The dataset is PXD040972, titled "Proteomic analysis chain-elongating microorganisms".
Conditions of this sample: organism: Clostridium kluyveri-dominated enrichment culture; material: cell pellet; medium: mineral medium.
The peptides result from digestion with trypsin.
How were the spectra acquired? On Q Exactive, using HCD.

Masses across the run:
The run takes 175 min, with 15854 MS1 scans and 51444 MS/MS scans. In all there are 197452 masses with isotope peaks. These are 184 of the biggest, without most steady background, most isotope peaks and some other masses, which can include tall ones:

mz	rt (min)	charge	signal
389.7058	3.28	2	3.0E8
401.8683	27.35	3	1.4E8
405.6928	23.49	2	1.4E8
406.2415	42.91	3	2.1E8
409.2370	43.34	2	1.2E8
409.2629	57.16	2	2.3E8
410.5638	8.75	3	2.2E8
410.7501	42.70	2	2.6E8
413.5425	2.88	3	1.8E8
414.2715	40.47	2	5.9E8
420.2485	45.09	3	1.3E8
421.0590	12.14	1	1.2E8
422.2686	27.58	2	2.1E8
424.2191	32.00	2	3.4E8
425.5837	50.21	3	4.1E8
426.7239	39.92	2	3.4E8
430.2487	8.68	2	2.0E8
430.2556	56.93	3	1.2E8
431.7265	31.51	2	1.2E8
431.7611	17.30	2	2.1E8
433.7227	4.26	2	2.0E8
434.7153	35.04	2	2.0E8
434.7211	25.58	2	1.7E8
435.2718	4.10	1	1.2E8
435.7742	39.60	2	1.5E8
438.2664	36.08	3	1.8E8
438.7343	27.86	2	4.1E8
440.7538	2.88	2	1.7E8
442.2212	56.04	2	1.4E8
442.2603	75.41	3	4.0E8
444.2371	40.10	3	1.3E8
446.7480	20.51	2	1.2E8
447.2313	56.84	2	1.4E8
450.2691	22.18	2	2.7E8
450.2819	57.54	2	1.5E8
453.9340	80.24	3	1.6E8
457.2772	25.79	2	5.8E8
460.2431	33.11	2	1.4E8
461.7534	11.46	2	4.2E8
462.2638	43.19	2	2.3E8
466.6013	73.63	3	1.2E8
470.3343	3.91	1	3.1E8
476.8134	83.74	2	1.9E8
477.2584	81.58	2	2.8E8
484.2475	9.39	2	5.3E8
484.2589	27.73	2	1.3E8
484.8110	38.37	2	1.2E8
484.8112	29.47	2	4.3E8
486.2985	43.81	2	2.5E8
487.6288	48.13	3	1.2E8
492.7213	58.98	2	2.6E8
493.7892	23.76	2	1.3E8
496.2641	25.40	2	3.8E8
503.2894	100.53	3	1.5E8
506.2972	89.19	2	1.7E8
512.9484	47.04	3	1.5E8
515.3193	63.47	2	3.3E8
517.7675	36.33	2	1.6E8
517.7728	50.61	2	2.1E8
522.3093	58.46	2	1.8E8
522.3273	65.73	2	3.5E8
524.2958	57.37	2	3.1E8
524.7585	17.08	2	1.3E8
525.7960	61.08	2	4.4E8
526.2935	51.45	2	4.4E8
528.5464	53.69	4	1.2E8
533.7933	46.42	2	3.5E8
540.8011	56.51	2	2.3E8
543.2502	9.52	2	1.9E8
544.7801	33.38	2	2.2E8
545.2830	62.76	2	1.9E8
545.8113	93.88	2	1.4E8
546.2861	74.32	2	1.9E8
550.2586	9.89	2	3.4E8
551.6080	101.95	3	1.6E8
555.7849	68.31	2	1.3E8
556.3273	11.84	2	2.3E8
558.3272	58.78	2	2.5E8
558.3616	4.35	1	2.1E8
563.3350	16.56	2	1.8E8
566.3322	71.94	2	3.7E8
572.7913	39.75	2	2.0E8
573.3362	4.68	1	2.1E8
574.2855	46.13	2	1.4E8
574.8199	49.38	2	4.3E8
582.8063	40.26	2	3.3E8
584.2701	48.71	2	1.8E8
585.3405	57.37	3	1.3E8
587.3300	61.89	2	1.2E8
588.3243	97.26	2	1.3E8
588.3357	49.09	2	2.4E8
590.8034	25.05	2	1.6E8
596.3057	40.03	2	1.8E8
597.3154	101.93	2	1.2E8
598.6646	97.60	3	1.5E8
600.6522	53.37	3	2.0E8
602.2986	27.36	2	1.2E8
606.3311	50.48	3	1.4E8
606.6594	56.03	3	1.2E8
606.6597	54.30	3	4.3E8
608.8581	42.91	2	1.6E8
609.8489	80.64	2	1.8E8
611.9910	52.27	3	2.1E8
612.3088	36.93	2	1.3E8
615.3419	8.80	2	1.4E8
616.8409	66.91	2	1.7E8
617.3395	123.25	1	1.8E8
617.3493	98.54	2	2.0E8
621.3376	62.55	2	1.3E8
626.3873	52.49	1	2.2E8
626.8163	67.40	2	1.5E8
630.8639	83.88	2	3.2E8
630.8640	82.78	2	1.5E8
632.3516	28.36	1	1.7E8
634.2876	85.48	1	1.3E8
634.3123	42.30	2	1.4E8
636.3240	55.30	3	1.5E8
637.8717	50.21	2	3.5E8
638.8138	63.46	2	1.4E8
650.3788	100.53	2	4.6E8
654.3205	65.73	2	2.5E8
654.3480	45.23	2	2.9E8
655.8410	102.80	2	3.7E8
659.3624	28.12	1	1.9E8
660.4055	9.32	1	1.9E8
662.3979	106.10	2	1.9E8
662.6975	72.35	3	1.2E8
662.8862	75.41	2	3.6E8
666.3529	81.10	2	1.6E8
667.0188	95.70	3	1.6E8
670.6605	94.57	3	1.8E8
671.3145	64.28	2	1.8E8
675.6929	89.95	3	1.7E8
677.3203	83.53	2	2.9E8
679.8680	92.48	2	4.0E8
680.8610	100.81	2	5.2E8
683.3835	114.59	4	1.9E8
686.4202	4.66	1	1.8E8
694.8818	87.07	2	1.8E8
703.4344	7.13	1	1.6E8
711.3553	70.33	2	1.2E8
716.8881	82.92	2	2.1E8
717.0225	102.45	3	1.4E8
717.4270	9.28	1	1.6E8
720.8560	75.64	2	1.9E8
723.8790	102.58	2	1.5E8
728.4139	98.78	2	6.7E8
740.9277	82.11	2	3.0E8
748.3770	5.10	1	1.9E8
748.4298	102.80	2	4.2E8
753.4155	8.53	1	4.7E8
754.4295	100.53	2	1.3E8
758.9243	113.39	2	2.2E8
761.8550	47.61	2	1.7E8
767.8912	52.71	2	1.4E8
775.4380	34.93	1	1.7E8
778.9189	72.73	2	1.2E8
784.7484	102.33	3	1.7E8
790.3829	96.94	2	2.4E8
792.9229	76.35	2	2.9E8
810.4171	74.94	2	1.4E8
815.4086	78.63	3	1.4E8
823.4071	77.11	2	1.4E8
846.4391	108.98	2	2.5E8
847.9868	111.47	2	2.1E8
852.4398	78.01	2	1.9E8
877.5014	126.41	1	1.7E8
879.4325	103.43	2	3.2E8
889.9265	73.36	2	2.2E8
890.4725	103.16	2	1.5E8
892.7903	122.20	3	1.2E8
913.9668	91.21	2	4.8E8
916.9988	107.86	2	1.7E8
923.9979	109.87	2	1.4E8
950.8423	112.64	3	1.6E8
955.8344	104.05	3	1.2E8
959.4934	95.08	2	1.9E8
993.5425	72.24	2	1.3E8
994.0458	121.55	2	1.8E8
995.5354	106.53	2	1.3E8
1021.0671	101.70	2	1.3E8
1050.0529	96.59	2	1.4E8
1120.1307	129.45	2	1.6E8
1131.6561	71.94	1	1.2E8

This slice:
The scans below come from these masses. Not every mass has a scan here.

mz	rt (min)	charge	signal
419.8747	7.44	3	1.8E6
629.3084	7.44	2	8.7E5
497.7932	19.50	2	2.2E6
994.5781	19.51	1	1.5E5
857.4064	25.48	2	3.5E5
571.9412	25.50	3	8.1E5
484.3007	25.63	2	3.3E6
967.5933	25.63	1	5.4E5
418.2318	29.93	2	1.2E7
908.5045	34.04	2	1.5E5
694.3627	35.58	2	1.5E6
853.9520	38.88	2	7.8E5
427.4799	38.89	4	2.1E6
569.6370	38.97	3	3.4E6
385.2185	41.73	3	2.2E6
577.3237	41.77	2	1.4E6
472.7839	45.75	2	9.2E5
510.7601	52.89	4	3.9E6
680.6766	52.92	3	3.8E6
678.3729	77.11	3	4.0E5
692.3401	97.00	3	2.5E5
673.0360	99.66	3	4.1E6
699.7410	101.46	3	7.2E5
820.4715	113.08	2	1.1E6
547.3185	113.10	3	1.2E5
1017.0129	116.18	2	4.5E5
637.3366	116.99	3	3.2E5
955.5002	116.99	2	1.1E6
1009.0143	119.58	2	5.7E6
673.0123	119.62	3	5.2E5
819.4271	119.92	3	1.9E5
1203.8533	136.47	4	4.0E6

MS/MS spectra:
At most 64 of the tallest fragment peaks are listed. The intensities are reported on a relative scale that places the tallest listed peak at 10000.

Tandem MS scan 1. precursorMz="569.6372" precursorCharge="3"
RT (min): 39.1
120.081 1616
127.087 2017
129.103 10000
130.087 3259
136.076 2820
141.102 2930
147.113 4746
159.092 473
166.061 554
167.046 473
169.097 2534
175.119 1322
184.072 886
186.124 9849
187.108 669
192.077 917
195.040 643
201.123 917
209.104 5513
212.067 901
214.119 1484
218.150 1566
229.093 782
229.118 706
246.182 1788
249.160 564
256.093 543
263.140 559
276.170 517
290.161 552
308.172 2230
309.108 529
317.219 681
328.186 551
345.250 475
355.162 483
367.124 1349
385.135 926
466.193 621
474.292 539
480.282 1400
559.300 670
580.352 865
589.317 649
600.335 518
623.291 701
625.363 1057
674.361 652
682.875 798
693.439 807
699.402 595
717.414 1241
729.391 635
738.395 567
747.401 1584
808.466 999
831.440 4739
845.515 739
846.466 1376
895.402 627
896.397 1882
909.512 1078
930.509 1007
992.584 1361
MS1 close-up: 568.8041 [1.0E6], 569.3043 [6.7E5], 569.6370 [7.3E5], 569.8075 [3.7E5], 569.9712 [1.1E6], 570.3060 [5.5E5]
Fragment ions:
147.113: y1 +K
246.182: y2 +V
345.250: y3 +V
474.292: y4 +E
589.317: y5 +D
717.414: y6 +K
845.515: y7 +K
992.584: y8 +F
625.363: y11 2+ +GTV
682.875: y12 2+ +N(+0.98)
747.401: y13 2+ +E
214.119: b2 +NV
129.103: y1-H2O
130.087: y1-NH3
699.402: y6-H2O
674.361: y12-NH3 2+
738.395: y13-H2O 2+
186.124: a2
328.186: int. EVV
120.081: imm(F)
Peptide: NVEN(+0.98)GTVFKKDEVVK
ID confidence: strong

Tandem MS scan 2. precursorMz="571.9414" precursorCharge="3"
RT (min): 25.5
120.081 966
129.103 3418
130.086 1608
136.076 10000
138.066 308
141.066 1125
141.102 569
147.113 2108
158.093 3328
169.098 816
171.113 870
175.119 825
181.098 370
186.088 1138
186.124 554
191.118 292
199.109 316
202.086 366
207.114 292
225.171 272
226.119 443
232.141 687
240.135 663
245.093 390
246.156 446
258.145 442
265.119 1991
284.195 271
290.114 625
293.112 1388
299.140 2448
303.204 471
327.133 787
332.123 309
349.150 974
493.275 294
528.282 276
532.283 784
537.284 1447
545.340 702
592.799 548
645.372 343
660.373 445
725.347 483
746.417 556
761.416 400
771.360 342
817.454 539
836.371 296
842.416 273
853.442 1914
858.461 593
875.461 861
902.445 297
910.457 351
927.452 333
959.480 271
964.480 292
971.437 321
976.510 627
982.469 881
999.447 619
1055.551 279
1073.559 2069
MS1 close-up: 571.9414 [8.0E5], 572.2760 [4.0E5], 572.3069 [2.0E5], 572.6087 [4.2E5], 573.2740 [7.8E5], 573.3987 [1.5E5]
Fragment ions:
147.113: y1 +K
303.204: y3 +GV
545.340: y5 +NK
660.373: y6 +D
761.416: y7 +T
875.461: y8 +N
976.510: y9 +T
1073.559: y10 +P
537.284: y10 2+
186.088: b2 +NA
349.150: b3 +Y
129.103: y1-H2O
130.086: y1-NH3
959.480: y9-NH3
1055.551: y10-H2O
528.282: y10-H2O 2+
592.799: y11-H2O 2+
332.123: b3-NH3
158.093: a2
171.113: int. PT-CO
181.098: int. PT-H2O
186.124: int. KG
199.109: int. PT
265.119: int. YE-CO
293.112: int. YE
299.140: int. YY-CO
327.133: int. YY
136.076: imm(Y)
Peptide: NAYYEPTNTDNKGVK
ID confidence: very strong

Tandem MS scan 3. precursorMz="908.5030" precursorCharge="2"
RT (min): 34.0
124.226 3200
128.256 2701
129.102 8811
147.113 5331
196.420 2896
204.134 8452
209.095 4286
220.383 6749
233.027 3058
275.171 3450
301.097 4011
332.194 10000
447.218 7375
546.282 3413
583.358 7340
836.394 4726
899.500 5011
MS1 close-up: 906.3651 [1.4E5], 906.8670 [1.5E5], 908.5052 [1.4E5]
Fragment ions:
147.113: y1 +K
204.134: y2 +G
275.171: y3 +A
332.194: y4 +G
447.218: y5 +D
546.282: y6 +V
583.358: b5
129.102: y1-H2O
899.500: p-NH3 2+
Peptide: RVVIDKENTTIVDGAGK selected as M+1
ID confidence: strong

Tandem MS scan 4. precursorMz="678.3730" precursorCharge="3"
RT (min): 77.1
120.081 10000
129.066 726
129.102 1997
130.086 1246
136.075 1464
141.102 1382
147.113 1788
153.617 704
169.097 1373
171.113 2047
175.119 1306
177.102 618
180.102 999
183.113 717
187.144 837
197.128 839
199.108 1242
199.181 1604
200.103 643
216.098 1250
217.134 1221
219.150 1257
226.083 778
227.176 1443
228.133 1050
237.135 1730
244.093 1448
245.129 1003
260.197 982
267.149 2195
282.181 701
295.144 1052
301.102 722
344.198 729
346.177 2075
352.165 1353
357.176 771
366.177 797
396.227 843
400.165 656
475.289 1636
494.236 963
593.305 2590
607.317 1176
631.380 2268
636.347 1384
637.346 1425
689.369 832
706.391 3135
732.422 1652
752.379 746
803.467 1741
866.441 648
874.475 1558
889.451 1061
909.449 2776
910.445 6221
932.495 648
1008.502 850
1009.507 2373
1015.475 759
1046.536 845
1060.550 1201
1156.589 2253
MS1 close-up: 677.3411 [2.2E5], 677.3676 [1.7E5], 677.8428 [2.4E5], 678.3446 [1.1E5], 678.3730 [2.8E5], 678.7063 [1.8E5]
Fragment ions:
147.113: y1 +K
260.197: y2 +L
475.289: y4 +SQ
631.380: y6 +GV
732.422: y7 +T
803.467: y8 +A
932.495: y9 +E
1046.536: y10 +N
237.135: b2 +VH
366.177: b3 +E
494.236: b4 +Q
593.305: b5 +V
706.391: b6 +I
874.475: b8 +PA
129.102: y1-H2O
130.086: y1-NH3
689.369: b6-NH3
607.317: b11-NH3 2+
282.181: int. IPA
357.176: int. EQV
396.227: int. PAIN
Peptide: VHEQVIPAINEATGVSQLK
ID confidence: very strong

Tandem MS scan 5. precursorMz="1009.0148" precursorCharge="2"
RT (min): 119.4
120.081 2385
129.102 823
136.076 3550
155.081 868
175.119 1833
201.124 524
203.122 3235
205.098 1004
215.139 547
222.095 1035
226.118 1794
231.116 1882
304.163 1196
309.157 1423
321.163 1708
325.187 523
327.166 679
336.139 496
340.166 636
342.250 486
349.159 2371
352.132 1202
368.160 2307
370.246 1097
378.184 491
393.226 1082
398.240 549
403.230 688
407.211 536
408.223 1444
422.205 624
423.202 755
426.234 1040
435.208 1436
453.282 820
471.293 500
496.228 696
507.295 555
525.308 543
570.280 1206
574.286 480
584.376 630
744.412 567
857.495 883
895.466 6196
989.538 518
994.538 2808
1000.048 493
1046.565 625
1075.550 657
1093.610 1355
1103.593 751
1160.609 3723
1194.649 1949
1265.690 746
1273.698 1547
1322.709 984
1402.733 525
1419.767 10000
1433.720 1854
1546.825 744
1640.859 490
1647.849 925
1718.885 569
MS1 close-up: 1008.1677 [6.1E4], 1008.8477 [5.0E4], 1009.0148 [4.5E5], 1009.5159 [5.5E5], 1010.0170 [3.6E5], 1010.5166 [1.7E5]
Fragment ions:
175.119: y1 +R
393.226: y3 +AF
895.466: y7
994.538: y8 +V
1093.610: y9 +V
1194.649: y10 +T
1265.690: y11 +A
1322.709: y12 +G
1419.767: y13 +P
231.116: b2 +MV
378.184: b3 +F
435.208: b4 +G
1402.733: y13-NH3
203.122: a2
407.211: a4
155.081: int. PG
201.124: int. TV
205.098: int. FG
226.118: int. PGA
327.166: int. PGAT
368.160: int. FGY
426.234: int. PGATV
574.286: int. PIYEA
120.081: imm(F)
136.076: imm(Y)
Peptide: MVFGYPGATVVPIYEAFR
ID confidence: very strong

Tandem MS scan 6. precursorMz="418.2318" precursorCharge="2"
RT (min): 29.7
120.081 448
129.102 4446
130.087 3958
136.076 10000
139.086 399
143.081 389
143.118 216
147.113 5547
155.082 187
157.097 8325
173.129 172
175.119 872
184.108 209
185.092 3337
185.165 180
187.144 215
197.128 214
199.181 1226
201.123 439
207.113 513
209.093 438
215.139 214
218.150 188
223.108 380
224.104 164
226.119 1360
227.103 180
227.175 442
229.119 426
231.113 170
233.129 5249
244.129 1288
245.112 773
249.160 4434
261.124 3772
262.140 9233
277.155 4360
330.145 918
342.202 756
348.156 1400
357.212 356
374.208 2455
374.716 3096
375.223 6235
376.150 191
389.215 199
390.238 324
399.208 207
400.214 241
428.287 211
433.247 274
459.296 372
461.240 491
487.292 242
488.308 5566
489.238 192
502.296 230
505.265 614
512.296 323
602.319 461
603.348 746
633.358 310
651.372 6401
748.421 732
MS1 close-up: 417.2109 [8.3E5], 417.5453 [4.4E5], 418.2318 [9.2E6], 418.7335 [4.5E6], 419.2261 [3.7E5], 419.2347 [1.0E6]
Fragment ions:
147.113: y1 +K
262.140: y2 +D
375.223: y3 +I
488.308: y4 +L
651.372: y5 +Y
748.421: y6 +P
374.716: y6 2+
185.092: b2 +SP
348.156: b3 +Y
461.240: b4 +L
129.102: y1-H2O
130.087: y1-NH3
244.129: y2-H2O
245.112: y2-NH3
357.212: y3-H2O
633.358: y5-H2O
330.145: b3-H2O
157.097: a2
433.247: a4
199.181: int. LI-CO
201.123: int. ID-CO
227.175: int. LI
229.119: int. ID
233.129: int. PY-CO
249.160: int. YL-CO
261.124: int. PY
277.155: int. YL
342.202: int. LID
374.208: int. PYL
390.238: int. YLI
487.292: int. PYLI
505.265: int. YLID
602.319: int. PYLID
136.076: imm(Y)
Peptide: SPYLIDK
ID confidence: very strong

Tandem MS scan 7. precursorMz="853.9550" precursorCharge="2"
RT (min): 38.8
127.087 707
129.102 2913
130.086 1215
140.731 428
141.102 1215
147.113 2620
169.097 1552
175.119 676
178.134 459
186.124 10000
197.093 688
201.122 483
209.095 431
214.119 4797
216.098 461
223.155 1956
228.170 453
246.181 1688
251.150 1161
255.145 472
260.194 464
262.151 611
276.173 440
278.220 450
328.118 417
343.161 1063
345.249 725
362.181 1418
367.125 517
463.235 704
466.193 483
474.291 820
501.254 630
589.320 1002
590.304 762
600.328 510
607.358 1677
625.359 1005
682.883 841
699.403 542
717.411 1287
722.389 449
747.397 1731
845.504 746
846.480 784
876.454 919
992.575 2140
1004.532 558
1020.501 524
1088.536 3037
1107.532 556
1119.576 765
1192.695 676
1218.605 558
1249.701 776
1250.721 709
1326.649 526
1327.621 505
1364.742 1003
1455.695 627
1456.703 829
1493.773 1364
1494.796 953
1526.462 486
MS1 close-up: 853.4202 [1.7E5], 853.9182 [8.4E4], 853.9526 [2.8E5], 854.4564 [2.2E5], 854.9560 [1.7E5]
The same neutral mass as scan 1, at another charge and at about the same time. The peaks in common include scan 1's y4, y5, y6, y7, y8, y11 2+, y12 2+ and y13 2+.
Fragment ions:
147.113: y1 +K
246.181: y2 +V
345.249: y3 +V
474.291: y4 +E
589.320: y5 +D
717.411: y6 +K
845.504: y7 +K
992.575: y8 +F
1192.695: y10 +TV
1249.701: y11 +G
625.359: y11 2+
1364.742: y12 +N(+0.98)
682.883: y12 2+
1493.773: y13 +E
747.397: y13 2+
214.119: b2 +NV
343.161: b3 +E
129.102: y1-H2O
130.086: y1-NH3
228.170: y2-H2O
699.403: y6-H2O
197.093: b2-NH3
186.124: a2
201.122: int. TV
Peptide: NVEN(+0.98)GTVFKKDEVVK
ID confidence: strong

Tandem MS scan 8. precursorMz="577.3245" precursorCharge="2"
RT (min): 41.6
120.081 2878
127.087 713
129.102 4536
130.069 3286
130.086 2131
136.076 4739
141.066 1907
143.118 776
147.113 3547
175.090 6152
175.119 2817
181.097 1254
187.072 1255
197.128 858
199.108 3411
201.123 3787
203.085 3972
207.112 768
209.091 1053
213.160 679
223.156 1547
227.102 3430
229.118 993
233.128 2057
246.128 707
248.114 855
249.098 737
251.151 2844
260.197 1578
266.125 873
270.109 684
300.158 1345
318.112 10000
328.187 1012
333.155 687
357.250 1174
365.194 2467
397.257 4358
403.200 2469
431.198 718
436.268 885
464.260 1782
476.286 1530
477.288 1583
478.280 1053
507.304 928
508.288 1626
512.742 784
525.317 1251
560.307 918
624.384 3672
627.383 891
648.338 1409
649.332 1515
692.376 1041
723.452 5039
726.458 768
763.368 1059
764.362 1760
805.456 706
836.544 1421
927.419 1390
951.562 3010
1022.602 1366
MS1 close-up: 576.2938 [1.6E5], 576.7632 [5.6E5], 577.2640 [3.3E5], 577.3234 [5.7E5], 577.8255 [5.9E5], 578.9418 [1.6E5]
Fragment ions:
147.113: y1 +K
260.197: y2 +I
397.257: y3 +H
525.317: y4 +Q
624.384: y5 +V
723.452: y6 +V
836.544: y7 +I
951.562: y8 +D
476.286: y8 2+
1022.602: y9 +A
203.085: b2 +MA
318.112: b3 +D
431.198: b4 +I
129.102: y1-H2O
130.086: y1-NH3
507.304: y4-H2O
508.288: y4-NH3
175.090: a2
403.200: a4
300.158: int. ADI
328.187: int. DIV
365.194: int. VQH
464.260: int. VVQH
478.280: int. VQHI
Peptide: MADIVVQHIK
ID confidence: very strong

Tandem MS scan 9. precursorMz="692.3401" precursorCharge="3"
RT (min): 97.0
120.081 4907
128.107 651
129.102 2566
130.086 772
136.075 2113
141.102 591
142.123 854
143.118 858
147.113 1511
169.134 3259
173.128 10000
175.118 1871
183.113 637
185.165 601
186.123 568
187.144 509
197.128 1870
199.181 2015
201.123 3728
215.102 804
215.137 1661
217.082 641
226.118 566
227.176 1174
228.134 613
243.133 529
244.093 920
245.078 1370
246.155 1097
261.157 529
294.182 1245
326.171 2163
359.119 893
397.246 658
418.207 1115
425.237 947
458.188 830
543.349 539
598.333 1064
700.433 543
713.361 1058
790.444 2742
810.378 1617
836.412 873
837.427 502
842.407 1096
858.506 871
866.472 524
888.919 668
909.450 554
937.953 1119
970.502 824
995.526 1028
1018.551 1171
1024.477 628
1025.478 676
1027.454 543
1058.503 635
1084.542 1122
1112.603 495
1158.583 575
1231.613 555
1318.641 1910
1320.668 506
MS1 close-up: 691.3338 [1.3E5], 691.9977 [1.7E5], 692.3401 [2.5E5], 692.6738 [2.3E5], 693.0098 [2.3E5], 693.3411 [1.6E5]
Fragment ions:
175.118: y1 +R
598.333: y4 +FYI
713.361: y5 +D
842.407: y6 +E
970.502: y7 +K
1084.542: y8 +N
1231.613: y9 +F
1318.641: y10 +S
937.953: y15 2+
201.123: b2 +SL
183.113: b2-H2O
173.128: a2
359.119: int. DEN
458.188: int. VDEN
120.081: imm(F)
136.075: imm(Y)
Peptide: SLVDENVSFNKEDFYIR
ID confidence: very strong

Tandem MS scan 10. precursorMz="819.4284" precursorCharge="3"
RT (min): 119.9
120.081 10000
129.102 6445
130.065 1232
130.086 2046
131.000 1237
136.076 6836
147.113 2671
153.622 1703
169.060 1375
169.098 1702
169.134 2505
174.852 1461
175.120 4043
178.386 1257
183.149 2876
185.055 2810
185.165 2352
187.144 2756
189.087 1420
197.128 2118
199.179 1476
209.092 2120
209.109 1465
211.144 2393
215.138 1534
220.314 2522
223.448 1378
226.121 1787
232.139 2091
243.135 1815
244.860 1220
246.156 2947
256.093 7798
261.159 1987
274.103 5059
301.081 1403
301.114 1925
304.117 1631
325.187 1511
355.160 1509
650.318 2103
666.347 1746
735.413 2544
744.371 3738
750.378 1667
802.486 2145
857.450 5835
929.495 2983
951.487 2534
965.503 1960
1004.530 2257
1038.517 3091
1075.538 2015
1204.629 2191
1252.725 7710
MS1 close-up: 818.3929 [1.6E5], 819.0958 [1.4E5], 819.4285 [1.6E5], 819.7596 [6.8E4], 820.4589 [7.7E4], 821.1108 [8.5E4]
Fragment ions:
175.120: y1 +R
232.139: y2 +G
735.413: y7
951.487: y9 +TD
1038.517: y10 +S
744.371: b6
857.450: b7 +I
1004.530: b8 +F
256.093: int. TDG-H2O
274.103: int. TDG
120.081: imm(F)
Peptide: REDFPVIFAQLTSTDGSFLVGR selected as M+1
ID confidence: strong

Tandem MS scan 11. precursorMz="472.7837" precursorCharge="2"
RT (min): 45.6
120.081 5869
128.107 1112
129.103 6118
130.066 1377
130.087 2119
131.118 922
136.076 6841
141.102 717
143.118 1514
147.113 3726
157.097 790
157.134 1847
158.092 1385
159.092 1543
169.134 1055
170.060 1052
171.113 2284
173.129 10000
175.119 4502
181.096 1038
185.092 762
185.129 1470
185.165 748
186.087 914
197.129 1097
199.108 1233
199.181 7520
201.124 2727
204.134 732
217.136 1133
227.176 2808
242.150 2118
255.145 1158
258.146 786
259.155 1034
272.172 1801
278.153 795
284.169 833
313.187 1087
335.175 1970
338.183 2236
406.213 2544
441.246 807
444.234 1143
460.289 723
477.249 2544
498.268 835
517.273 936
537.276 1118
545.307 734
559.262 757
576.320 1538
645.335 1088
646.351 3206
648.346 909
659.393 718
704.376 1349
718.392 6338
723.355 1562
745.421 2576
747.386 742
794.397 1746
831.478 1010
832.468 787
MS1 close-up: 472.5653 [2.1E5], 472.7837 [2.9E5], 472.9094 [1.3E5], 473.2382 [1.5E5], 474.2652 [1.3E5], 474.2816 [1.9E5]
Fragment ions:
147.113: y1 +K
278.153: y2 +M
335.175: y3 +G
406.213: y4 +A
477.249: y5 +A
576.320: y6 +V
718.392: y8 +AA
831.478: y9 +L
227.176: b2 +IL
129.103: y1-H2O
130.087: y1-NH3
199.181: a2
242.150: int. AAV
313.187: int. AAVA
Peptide: ILAAVAAGMK
ID confidence: very strong

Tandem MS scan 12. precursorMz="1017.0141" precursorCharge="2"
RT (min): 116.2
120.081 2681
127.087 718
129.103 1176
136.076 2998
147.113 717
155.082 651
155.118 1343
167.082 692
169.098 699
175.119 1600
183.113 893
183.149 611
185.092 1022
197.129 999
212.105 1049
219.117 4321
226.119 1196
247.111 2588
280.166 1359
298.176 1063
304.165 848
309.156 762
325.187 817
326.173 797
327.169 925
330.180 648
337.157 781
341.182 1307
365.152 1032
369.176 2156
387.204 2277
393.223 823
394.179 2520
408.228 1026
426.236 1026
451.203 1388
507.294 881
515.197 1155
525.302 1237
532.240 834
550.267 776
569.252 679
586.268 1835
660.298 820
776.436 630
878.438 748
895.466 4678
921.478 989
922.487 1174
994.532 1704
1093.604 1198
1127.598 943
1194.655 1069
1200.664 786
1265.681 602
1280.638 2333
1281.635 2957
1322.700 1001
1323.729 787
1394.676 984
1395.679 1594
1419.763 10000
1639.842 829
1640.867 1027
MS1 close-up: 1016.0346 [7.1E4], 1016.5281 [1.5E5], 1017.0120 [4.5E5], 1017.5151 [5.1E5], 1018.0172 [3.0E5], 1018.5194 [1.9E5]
Against scan 5, the neutral mass is about 16.00 Da heavier. The peaks in common include that scan's y3, y7, y8, y9, y10, y11, y12 and y13. Moved by the same mass: that scan's b2 to 247.111, b3 to 394.179, b4 to 451.203.
Fragment ions:
175.119: y1 +R
393.223: y3 +AF
895.466: y7
994.532: y8 +V
1093.604: y9 +V
1194.655: y10 +T
1265.681: y11 +A
1322.700: y12 +G
1419.763: y13 +P
1639.842: y15 +GY
247.111: b2 +M(+15.99)V
394.179: b3 +F
451.203: b4 +G
878.438: y7-NH3
183.113: b2-CH4SO
330.180: b3-CH4SO
387.204: b4-CH4SO
550.267: b5-CH4SO
219.117: a2
127.087: int. PG-CO
155.082: int. PG
197.129: int. VP
226.119: int. PGA
304.165: int. VFG
327.169: int. PGAT
426.236: int. PGATV
525.302: int. PGATVV
120.081: imm(F)
136.076: imm(Y)
Peptide: M(+15.99)VFGYPGATVVPIYEAFR
ID confidence: very strong

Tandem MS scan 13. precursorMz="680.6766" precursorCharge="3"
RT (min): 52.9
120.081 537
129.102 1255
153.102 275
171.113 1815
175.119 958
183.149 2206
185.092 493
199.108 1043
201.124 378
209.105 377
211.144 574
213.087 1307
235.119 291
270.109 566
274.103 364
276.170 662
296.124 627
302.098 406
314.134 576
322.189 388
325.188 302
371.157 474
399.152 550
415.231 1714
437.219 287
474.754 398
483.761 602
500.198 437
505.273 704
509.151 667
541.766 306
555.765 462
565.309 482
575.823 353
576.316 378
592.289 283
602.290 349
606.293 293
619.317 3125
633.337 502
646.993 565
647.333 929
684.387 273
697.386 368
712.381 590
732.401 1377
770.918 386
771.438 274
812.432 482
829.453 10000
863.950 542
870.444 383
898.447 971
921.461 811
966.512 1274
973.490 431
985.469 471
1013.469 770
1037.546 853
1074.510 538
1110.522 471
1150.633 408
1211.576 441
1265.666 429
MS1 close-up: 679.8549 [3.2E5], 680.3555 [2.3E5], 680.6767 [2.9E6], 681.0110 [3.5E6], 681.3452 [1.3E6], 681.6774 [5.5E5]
Fragment ions:
175.119: y1 +R
276.170: y2 +T
505.273: y4 +TQ
619.317: y5 +N
732.401: y6 +I
829.453: y7 +P
415.231: y7 2+
966.512: y8 +H
483.761: y8 2+
1037.546: y9 +A
1150.633: y10 +I
575.823: y10 2+
1265.666: y11 +D
633.337: y11 2+
697.386: y12 2+ +K
770.918: y13 2+ +F
863.950: y15 2+ +GE
921.461: y16 2+ +D
646.993: y17 3+ +P
199.108: b2 +TP
314.134: b3 +D
371.157: b4 +G
500.198: b5 +E
1074.510: b10
1211.576: b11 +H
606.293: b11 2+
602.290: y5-NH3
812.432: y7-NH3
474.754: y8-H2O 2+
296.124: b3-H2O
985.469: b9-H2O
171.113: a2
183.149: int. PI-CO
185.092: int. PD-CO
209.105: int. AH
211.144: int. PI
213.087: int. PD
235.119: int. HP
270.109: int. PDG
302.098: int. DGE
322.189: int. IAH
325.188: int. PIN
399.152: int. PDGE
120.081: imm(F)
647.333: y17 3+ iso1
Peptide: TPDGEFKDIAHPINTQTR
ID confidence: very strong

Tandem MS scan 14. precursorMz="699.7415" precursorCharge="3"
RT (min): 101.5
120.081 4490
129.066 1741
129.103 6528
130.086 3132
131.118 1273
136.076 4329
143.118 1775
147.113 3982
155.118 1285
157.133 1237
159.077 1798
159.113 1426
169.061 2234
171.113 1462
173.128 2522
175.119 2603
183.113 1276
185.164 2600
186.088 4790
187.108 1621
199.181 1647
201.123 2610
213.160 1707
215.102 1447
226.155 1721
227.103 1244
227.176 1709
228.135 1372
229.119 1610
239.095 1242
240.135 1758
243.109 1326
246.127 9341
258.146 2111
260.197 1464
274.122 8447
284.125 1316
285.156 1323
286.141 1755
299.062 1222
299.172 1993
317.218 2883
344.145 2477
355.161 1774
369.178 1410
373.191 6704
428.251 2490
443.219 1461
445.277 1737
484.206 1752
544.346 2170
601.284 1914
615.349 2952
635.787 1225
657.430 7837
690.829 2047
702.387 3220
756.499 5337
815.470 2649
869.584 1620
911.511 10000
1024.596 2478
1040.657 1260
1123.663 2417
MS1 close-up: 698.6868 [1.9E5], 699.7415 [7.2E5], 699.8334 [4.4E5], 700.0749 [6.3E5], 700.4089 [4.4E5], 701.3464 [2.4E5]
Fragment ions:
147.113: y1 +K
260.197: y2 +L
317.218: y3 +G
159.113: y3 2+
445.277: y4 +Q
544.346: y5 +V
657.430: y6 +L
756.499: y7 +V
869.584: y8 +L
1040.657: y10 +GN
226.155: b2 +KP
615.349: b5 +EFI
702.387: b6 +S
815.470: b7 +I
129.103: y1-H2O
130.086: y1-NH3
428.251: y4-NH3
299.172: b5-H2O 2+
285.156: int. GNL
120.081: imm(F)
Peptide: KPEFISINQGNLVLVQGLK
ID confidence: very strong

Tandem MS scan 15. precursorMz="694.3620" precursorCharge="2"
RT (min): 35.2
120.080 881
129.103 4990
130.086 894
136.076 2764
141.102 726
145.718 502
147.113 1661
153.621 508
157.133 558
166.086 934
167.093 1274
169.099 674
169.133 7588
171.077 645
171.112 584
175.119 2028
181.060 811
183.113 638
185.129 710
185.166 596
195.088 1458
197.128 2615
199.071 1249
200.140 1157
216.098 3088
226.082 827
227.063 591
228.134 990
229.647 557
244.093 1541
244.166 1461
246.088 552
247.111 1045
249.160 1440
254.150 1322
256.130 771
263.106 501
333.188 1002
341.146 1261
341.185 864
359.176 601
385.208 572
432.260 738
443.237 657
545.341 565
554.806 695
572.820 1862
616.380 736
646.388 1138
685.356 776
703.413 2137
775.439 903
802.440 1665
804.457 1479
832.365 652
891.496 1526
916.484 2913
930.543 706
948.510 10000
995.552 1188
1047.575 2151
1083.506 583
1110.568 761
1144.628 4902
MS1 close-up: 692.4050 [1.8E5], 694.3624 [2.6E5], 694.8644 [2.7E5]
Fragment ions:
175.119: y1 +R
333.188: y3 +AS
432.260: y4 +V
545.341: y5 +I
646.388: y6 +T
703.413: y7 +G
804.457: y8 +T
891.496: y9 +S
948.510: y10 +G
1047.575: y11 +V
1144.628: y12 +P
572.820: y12 2+
244.093: b2 +NE
341.146: b3 +P
226.082: b2-H2O
216.098: a2
685.356: p-H2O 2+
254.150: int. PVG
341.185: int. PVGS
Peptide: NEPVGSTGTIVASR
ID confidence: very strong

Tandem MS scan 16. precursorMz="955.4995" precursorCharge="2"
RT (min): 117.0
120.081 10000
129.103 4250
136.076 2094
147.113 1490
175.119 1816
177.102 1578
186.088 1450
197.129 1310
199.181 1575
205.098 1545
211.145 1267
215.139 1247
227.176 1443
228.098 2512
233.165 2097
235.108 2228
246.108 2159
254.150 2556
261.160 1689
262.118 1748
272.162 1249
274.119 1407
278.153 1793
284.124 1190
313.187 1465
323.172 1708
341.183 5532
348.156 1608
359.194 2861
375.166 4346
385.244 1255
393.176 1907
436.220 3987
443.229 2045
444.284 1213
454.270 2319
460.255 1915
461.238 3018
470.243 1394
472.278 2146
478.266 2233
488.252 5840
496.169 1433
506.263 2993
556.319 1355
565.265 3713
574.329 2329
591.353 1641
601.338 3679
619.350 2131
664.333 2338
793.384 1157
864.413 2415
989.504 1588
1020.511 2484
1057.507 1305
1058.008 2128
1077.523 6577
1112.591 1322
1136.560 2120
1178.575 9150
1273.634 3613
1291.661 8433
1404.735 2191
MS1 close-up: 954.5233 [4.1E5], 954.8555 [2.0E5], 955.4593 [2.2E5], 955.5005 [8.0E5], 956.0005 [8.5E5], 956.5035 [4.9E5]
Fragment ions:
147.113: y1 +K
278.153: y2 +M
436.220: y4 +SA
565.265: y5 +E
664.333: y6 +V
793.384: y7 +E
864.413: y8 +A
1020.511: y10 +GV
1077.523: y11 +G
1178.575: y12 +T
1291.661: y13 +I
1404.735: y14 +I
235.108: b2 +FS
393.176: b4 +GT
506.263: b5 +L
619.350: b6 +I
129.103: y1-H2O
1273.634: y13-H2O
274.119: b3-H2O
375.166: b4-H2O
488.252: b5-H2O
601.338: b6-H2O
478.266: a5
591.353: a6
197.129: int. TL-H2O
199.181: int. LI-CO
215.139: int. TL
227.176: int. LI
228.098: int. SGT-H2O
246.108: int. SGT
254.150: int. GTL-H2O
272.162: int. GTL
359.194: int. SGTL
385.244: int. GTLI
120.081: imm(F)
Peptide: FSGTLIITGGVAEVESAMK
ID confidence: very strong

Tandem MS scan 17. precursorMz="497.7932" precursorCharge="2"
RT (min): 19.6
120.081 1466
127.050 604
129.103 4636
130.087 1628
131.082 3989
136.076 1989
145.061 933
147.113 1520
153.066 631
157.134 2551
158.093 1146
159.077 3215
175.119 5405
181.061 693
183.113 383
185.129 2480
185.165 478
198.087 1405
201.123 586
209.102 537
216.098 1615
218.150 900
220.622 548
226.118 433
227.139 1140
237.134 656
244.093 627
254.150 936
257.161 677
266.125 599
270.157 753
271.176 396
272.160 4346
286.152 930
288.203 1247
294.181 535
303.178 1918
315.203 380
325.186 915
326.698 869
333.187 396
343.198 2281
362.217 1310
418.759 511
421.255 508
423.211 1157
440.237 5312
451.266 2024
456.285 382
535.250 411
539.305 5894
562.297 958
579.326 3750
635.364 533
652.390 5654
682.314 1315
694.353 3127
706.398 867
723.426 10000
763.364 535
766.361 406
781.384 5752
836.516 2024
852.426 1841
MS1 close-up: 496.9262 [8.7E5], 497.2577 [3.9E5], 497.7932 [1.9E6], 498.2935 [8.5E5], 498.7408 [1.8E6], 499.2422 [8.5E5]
Fragment ions:
175.119: y1 +R
303.178: y2 +Q
440.237: y3 +H
539.305: y4 +V
270.157: y4 2+
652.390: y5 +L
326.698: y5 2+
723.426: y6 +A
362.217: y6 2+
836.516: y7 +I
418.759: y7 2+
159.077: b2 +SA
272.160: b3 +I
343.198: b4 +A
456.285: b5 +L
158.093: y1-NH3
286.152: y2-NH3
423.211: y3-NH3
635.364: y5-NH3
706.398: y6-NH3
254.150: b3-H2O
325.186: b4-H2O
131.082: a2
315.203: a4
157.134: int. AI-CO
185.129: int. AI
237.134: int. VH
266.125: int. HQ
421.255: int. ALVH
Peptide: SAIALVHQR
ID confidence: very strong

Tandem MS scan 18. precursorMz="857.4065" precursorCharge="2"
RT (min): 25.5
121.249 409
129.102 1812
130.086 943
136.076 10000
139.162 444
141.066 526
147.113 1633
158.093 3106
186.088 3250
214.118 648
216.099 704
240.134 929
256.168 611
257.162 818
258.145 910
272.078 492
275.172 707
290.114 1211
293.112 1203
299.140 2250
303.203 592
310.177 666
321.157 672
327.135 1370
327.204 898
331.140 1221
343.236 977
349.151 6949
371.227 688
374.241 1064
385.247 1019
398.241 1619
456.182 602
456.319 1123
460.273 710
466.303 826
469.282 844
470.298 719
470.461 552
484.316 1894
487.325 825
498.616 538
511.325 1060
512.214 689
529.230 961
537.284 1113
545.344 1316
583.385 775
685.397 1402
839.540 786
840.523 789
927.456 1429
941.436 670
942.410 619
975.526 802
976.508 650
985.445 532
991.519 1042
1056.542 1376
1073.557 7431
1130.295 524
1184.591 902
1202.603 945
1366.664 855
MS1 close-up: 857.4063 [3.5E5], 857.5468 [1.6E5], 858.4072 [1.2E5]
Same neutral mass as scan 2, at another charge and at about the same time. The peaks in common include scan 2's b2, b3, y1, y3, y5, y9, y10 and y10 2+.
Fragment ions:
147.113: y1 +K
303.203: y3 +GV
545.344: y5 +NK
976.508: y9
1073.557: y10 +P
537.284: y10 2+
1202.603: y11 +E
186.088: b2 +NA
349.151: b3 +Y
512.214: b4 +Y
129.102: y1-H2O
130.086: y1-NH3
1056.542: y10-NH3
1184.591: y11-H2O
331.140: b3-H2O
158.093: a2
321.157: a3
216.099: int. TN
293.112: int. YE
299.140: int. YY-CO
327.135: int. YY
529.230: int. PTNTD
136.076: imm(Y)
Peptide: NAYYEPTNTDNKGVK
ID confidence: very strong

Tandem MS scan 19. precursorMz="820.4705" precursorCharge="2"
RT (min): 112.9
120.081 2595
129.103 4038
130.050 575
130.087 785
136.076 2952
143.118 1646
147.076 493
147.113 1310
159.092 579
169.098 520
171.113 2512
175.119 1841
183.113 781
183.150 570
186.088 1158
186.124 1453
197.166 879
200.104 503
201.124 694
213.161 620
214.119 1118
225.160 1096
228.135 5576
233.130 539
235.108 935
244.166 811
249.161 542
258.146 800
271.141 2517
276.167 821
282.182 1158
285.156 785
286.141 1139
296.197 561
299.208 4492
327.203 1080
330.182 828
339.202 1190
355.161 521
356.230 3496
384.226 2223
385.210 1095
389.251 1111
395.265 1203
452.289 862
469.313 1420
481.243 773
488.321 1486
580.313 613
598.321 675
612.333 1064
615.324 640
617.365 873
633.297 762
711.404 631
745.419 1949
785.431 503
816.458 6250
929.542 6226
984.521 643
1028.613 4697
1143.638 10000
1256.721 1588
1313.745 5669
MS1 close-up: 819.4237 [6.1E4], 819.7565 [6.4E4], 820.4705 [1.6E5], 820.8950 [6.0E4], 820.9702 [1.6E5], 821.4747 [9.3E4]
Fragment ions:
175.119: y1 +R
276.167: y2 +T
389.251: y3 +L
488.321: y4 +V
617.365: y5 +E
745.419: y6 +Q
816.458: y7 +A
929.542: y8 +I
1028.613: y9 +V
1143.638: y10 +D
1256.721: y11 +I
1313.745: y12 +G
171.113: b2 +IG
228.135: b3 +G
327.203: b4 +V
384.226: b5 +G
612.333: b7 +ID
711.404: b8 +V
143.118: a2
299.208: a4
356.230: a5
200.104: int. AQ
213.161: int. VI
214.119: int. GGV
271.141: int. GGVG
286.141: int. GID
385.210: int. VGID
Peptide: IGGVGIDVIAQEVLTR
ID confidence: very strong

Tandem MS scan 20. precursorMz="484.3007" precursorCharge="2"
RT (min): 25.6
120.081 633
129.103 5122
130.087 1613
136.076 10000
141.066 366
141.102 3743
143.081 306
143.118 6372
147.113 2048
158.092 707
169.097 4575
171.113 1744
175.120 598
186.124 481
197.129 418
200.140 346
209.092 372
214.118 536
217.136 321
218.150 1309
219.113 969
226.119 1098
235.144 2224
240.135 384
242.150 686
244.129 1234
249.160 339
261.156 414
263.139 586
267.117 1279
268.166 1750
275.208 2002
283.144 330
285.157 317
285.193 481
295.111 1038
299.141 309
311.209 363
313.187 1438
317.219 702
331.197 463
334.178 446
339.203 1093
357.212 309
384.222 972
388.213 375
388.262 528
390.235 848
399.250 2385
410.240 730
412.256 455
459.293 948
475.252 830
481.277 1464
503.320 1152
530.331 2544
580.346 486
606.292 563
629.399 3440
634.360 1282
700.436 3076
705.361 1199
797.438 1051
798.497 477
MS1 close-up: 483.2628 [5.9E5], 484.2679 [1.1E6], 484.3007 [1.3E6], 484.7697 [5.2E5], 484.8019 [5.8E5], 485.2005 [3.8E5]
Fragment ions:
147.113: y1 +K
218.150: y2 +A
317.219: y3 +V
459.293: y5 +AA
530.331: y6 +A
629.399: y7 +V
700.436: y8 +A
399.250: y9 2+ +P
171.113: b2 +VA
268.166: b3 +P
339.203: b4 +A
580.346: b7 +VAA
129.103: y1-H2O
130.087: y1-NH3
200.140: y2-H2O
143.118: a2
311.209: a4
214.118: int. AAA
240.135: int. APA
242.150: int. AVA
313.187: int. AVAA
410.240: int. PAVAA
481.277: int. PAVAAA
Peptide: VAPAVAAAVAK
ID confidence: very strong

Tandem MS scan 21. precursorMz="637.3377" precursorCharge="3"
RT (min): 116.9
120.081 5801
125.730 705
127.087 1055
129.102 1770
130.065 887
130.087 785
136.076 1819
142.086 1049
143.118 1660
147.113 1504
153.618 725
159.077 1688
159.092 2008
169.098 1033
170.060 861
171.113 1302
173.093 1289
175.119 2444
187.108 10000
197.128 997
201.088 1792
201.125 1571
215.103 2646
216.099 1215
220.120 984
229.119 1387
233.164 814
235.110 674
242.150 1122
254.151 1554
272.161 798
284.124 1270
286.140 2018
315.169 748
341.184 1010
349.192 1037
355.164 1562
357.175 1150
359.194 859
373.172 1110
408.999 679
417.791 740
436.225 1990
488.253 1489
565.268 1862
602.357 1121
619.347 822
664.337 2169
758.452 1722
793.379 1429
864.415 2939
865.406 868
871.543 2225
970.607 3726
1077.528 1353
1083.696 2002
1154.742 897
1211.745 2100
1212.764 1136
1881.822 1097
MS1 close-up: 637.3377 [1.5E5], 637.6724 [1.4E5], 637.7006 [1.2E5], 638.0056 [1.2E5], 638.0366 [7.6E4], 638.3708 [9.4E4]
Same neutral mass as scan 16, at another charge and at about the same time. Recurring here: that scan's b6, y1, y4, y5, y6, y7, y8 and y11.
Fragment ions:
147.113: y1 +K
349.192: y3 +AM
436.225: y4 +S
565.268: y5 +E
664.337: y6 +V
793.379: y7 +E
864.415: y8 +A
1077.528: y11 +GGV
235.110: b2 +FS
619.347: b6
129.102: y1-H2O
130.087: y1-NH3
488.253: b5-H2O
216.099: int. TGG
254.151: int. GTL-H2O
272.161: int. GTL
315.169: int. TGGV
357.175: int. GVAE
359.194: int. SGTL
120.081: imm(F)
Peptide: FSGTLIITGGVAEVESAMK
ID confidence: very strong

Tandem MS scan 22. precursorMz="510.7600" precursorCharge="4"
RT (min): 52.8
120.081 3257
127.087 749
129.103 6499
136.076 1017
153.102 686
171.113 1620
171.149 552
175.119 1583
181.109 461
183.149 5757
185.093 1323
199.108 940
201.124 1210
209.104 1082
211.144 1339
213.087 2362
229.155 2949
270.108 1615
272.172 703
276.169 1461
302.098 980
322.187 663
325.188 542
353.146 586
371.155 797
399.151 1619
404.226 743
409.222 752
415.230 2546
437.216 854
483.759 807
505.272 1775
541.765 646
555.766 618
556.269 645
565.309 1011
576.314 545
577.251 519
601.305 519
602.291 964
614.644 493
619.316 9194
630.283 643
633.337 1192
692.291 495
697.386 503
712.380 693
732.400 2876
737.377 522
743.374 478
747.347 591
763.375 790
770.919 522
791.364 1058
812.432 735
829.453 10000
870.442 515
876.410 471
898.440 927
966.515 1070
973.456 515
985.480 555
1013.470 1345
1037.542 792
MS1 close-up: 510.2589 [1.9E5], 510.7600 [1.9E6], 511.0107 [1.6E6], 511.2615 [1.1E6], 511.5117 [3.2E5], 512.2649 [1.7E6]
Same neutral mass as scan 13, at another charge and at about the same time. Recurring here: that scan's y7, y7 2+, y8, y8 2+, y9, y11 2+, y12 2+ and y13 2+.
Fragment ions:
175.119: y1 +R
276.169: y2 +T
404.226: y3 +Q
505.272: y4 +T
619.316: y5 +N
732.400: y6 +I
829.453: y7 +P
415.230: y7 2+
966.515: y8 +H
483.759: y8 2+
1037.542: y9 +A
633.337: y11 2+ +DI
697.386: y12 2+ +K
770.919: y13 2+ +F
614.644: y16 3+ +DGE
199.108: b2 +TP
371.155: b4 +DG
601.305: y5-H2O
602.291: y5-NH3
812.432: y7-NH3
353.146: b4-H2O
171.113: a2
181.109: int. AH-CO
183.149: int. PI-CO
185.093: int. PD-CO
209.104: int. AH
211.144: int. PI
213.087: int. PD
270.108: int. PDG
302.098: int. DGE
322.187: int. IAH
325.188: int. PIN
399.151: int. PDGE
437.216: int. DIAH
120.081: imm(F)
Peptide: TPDGEFKDIAHPINTQTR
ID confidence: very strong

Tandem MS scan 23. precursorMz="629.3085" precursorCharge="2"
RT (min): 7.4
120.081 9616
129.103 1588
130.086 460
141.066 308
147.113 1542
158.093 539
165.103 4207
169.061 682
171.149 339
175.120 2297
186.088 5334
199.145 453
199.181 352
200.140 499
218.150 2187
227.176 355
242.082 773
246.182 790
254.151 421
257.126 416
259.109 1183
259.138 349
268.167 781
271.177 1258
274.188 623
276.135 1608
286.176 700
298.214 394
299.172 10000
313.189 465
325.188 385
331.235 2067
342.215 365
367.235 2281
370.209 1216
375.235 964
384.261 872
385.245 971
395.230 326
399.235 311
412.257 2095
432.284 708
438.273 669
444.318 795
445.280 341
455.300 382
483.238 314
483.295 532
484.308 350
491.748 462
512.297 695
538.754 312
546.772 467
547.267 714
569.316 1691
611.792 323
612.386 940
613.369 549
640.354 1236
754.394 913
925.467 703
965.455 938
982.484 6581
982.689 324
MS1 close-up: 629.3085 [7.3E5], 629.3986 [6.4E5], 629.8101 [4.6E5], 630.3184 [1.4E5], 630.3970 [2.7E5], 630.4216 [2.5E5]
Fragment ions:
175.120: y1 +R
274.188: y2 +V
375.235: y3 +T
512.297: y4 +H
569.316: y5 +G
640.354: y6 +A
754.394: y7 +N
925.467: y9 +GN
982.484: y10 +G
491.748: y10 2+
276.135: b2 +FQ
158.093: y1-NH3
965.455: y10-NH3
483.238: y10-NH3 2+
546.772: y11-H2O 2+
547.267: y11-NH3 2+
259.109: b2-NH3
120.081: imm(F)
Peptide: FQGGNNAGHTVR
ID confidence: very strong

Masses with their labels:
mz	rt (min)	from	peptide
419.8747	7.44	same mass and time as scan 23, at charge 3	FQGGNNAGHTVR
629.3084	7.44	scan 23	FQGGNNAGHTVR
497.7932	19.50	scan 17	SAIALVHQR
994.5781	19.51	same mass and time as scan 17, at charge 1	SAIALVHQR
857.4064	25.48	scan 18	NAYYEPTNTDNKGVK
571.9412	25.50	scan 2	NAYYEPTNTDNKGVK
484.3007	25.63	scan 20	VAPAVAAAVAK
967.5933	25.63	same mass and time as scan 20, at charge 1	VAPAVAAAVAK
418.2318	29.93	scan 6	SPYLIDK
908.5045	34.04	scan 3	RVVIDKENTTIVDGAGK selected as M+1
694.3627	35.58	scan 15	NEPVGSTGTIVASR
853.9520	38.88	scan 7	NVEN(+0.98)GTVFKKDEVVK
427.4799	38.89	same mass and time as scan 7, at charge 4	NVEN(+0.98)GTVFKKDEVVK
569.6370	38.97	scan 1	NVEN(+0.98)GTVFKKDEVVK
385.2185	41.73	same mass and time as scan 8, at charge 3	MADIVVQHIK
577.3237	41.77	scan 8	MADIVVQHIK
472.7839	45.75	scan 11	ILAAVAAGMK
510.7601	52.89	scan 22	TPDGEFKDIAHPINTQTR
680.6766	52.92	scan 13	TPDGEFKDIAHPINTQTR
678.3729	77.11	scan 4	VHEQVIPAINEATGVSQLK
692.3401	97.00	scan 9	SLVDENVSFNKEDFYIR
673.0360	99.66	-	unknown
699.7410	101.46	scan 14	KPEFISINQGNLVLVQGLK
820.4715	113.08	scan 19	IGGVGIDVIAQEVLTR
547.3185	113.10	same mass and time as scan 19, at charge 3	IGGVGIDVIAQEVLTR
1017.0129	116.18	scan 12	M(+15.99)VFGYPGATVVPIYEAFR
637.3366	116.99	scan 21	FSGTLIITGGVAEVESAMK
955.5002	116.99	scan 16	FSGTLIITGGVAEVESAMK
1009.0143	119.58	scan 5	MVFGYPGATVVPIYEAFR
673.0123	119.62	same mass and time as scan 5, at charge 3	MVFGYPGATVVPIYEAFR
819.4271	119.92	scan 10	REDFPVIFAQLTSTDGSFLVGR selected as M+1
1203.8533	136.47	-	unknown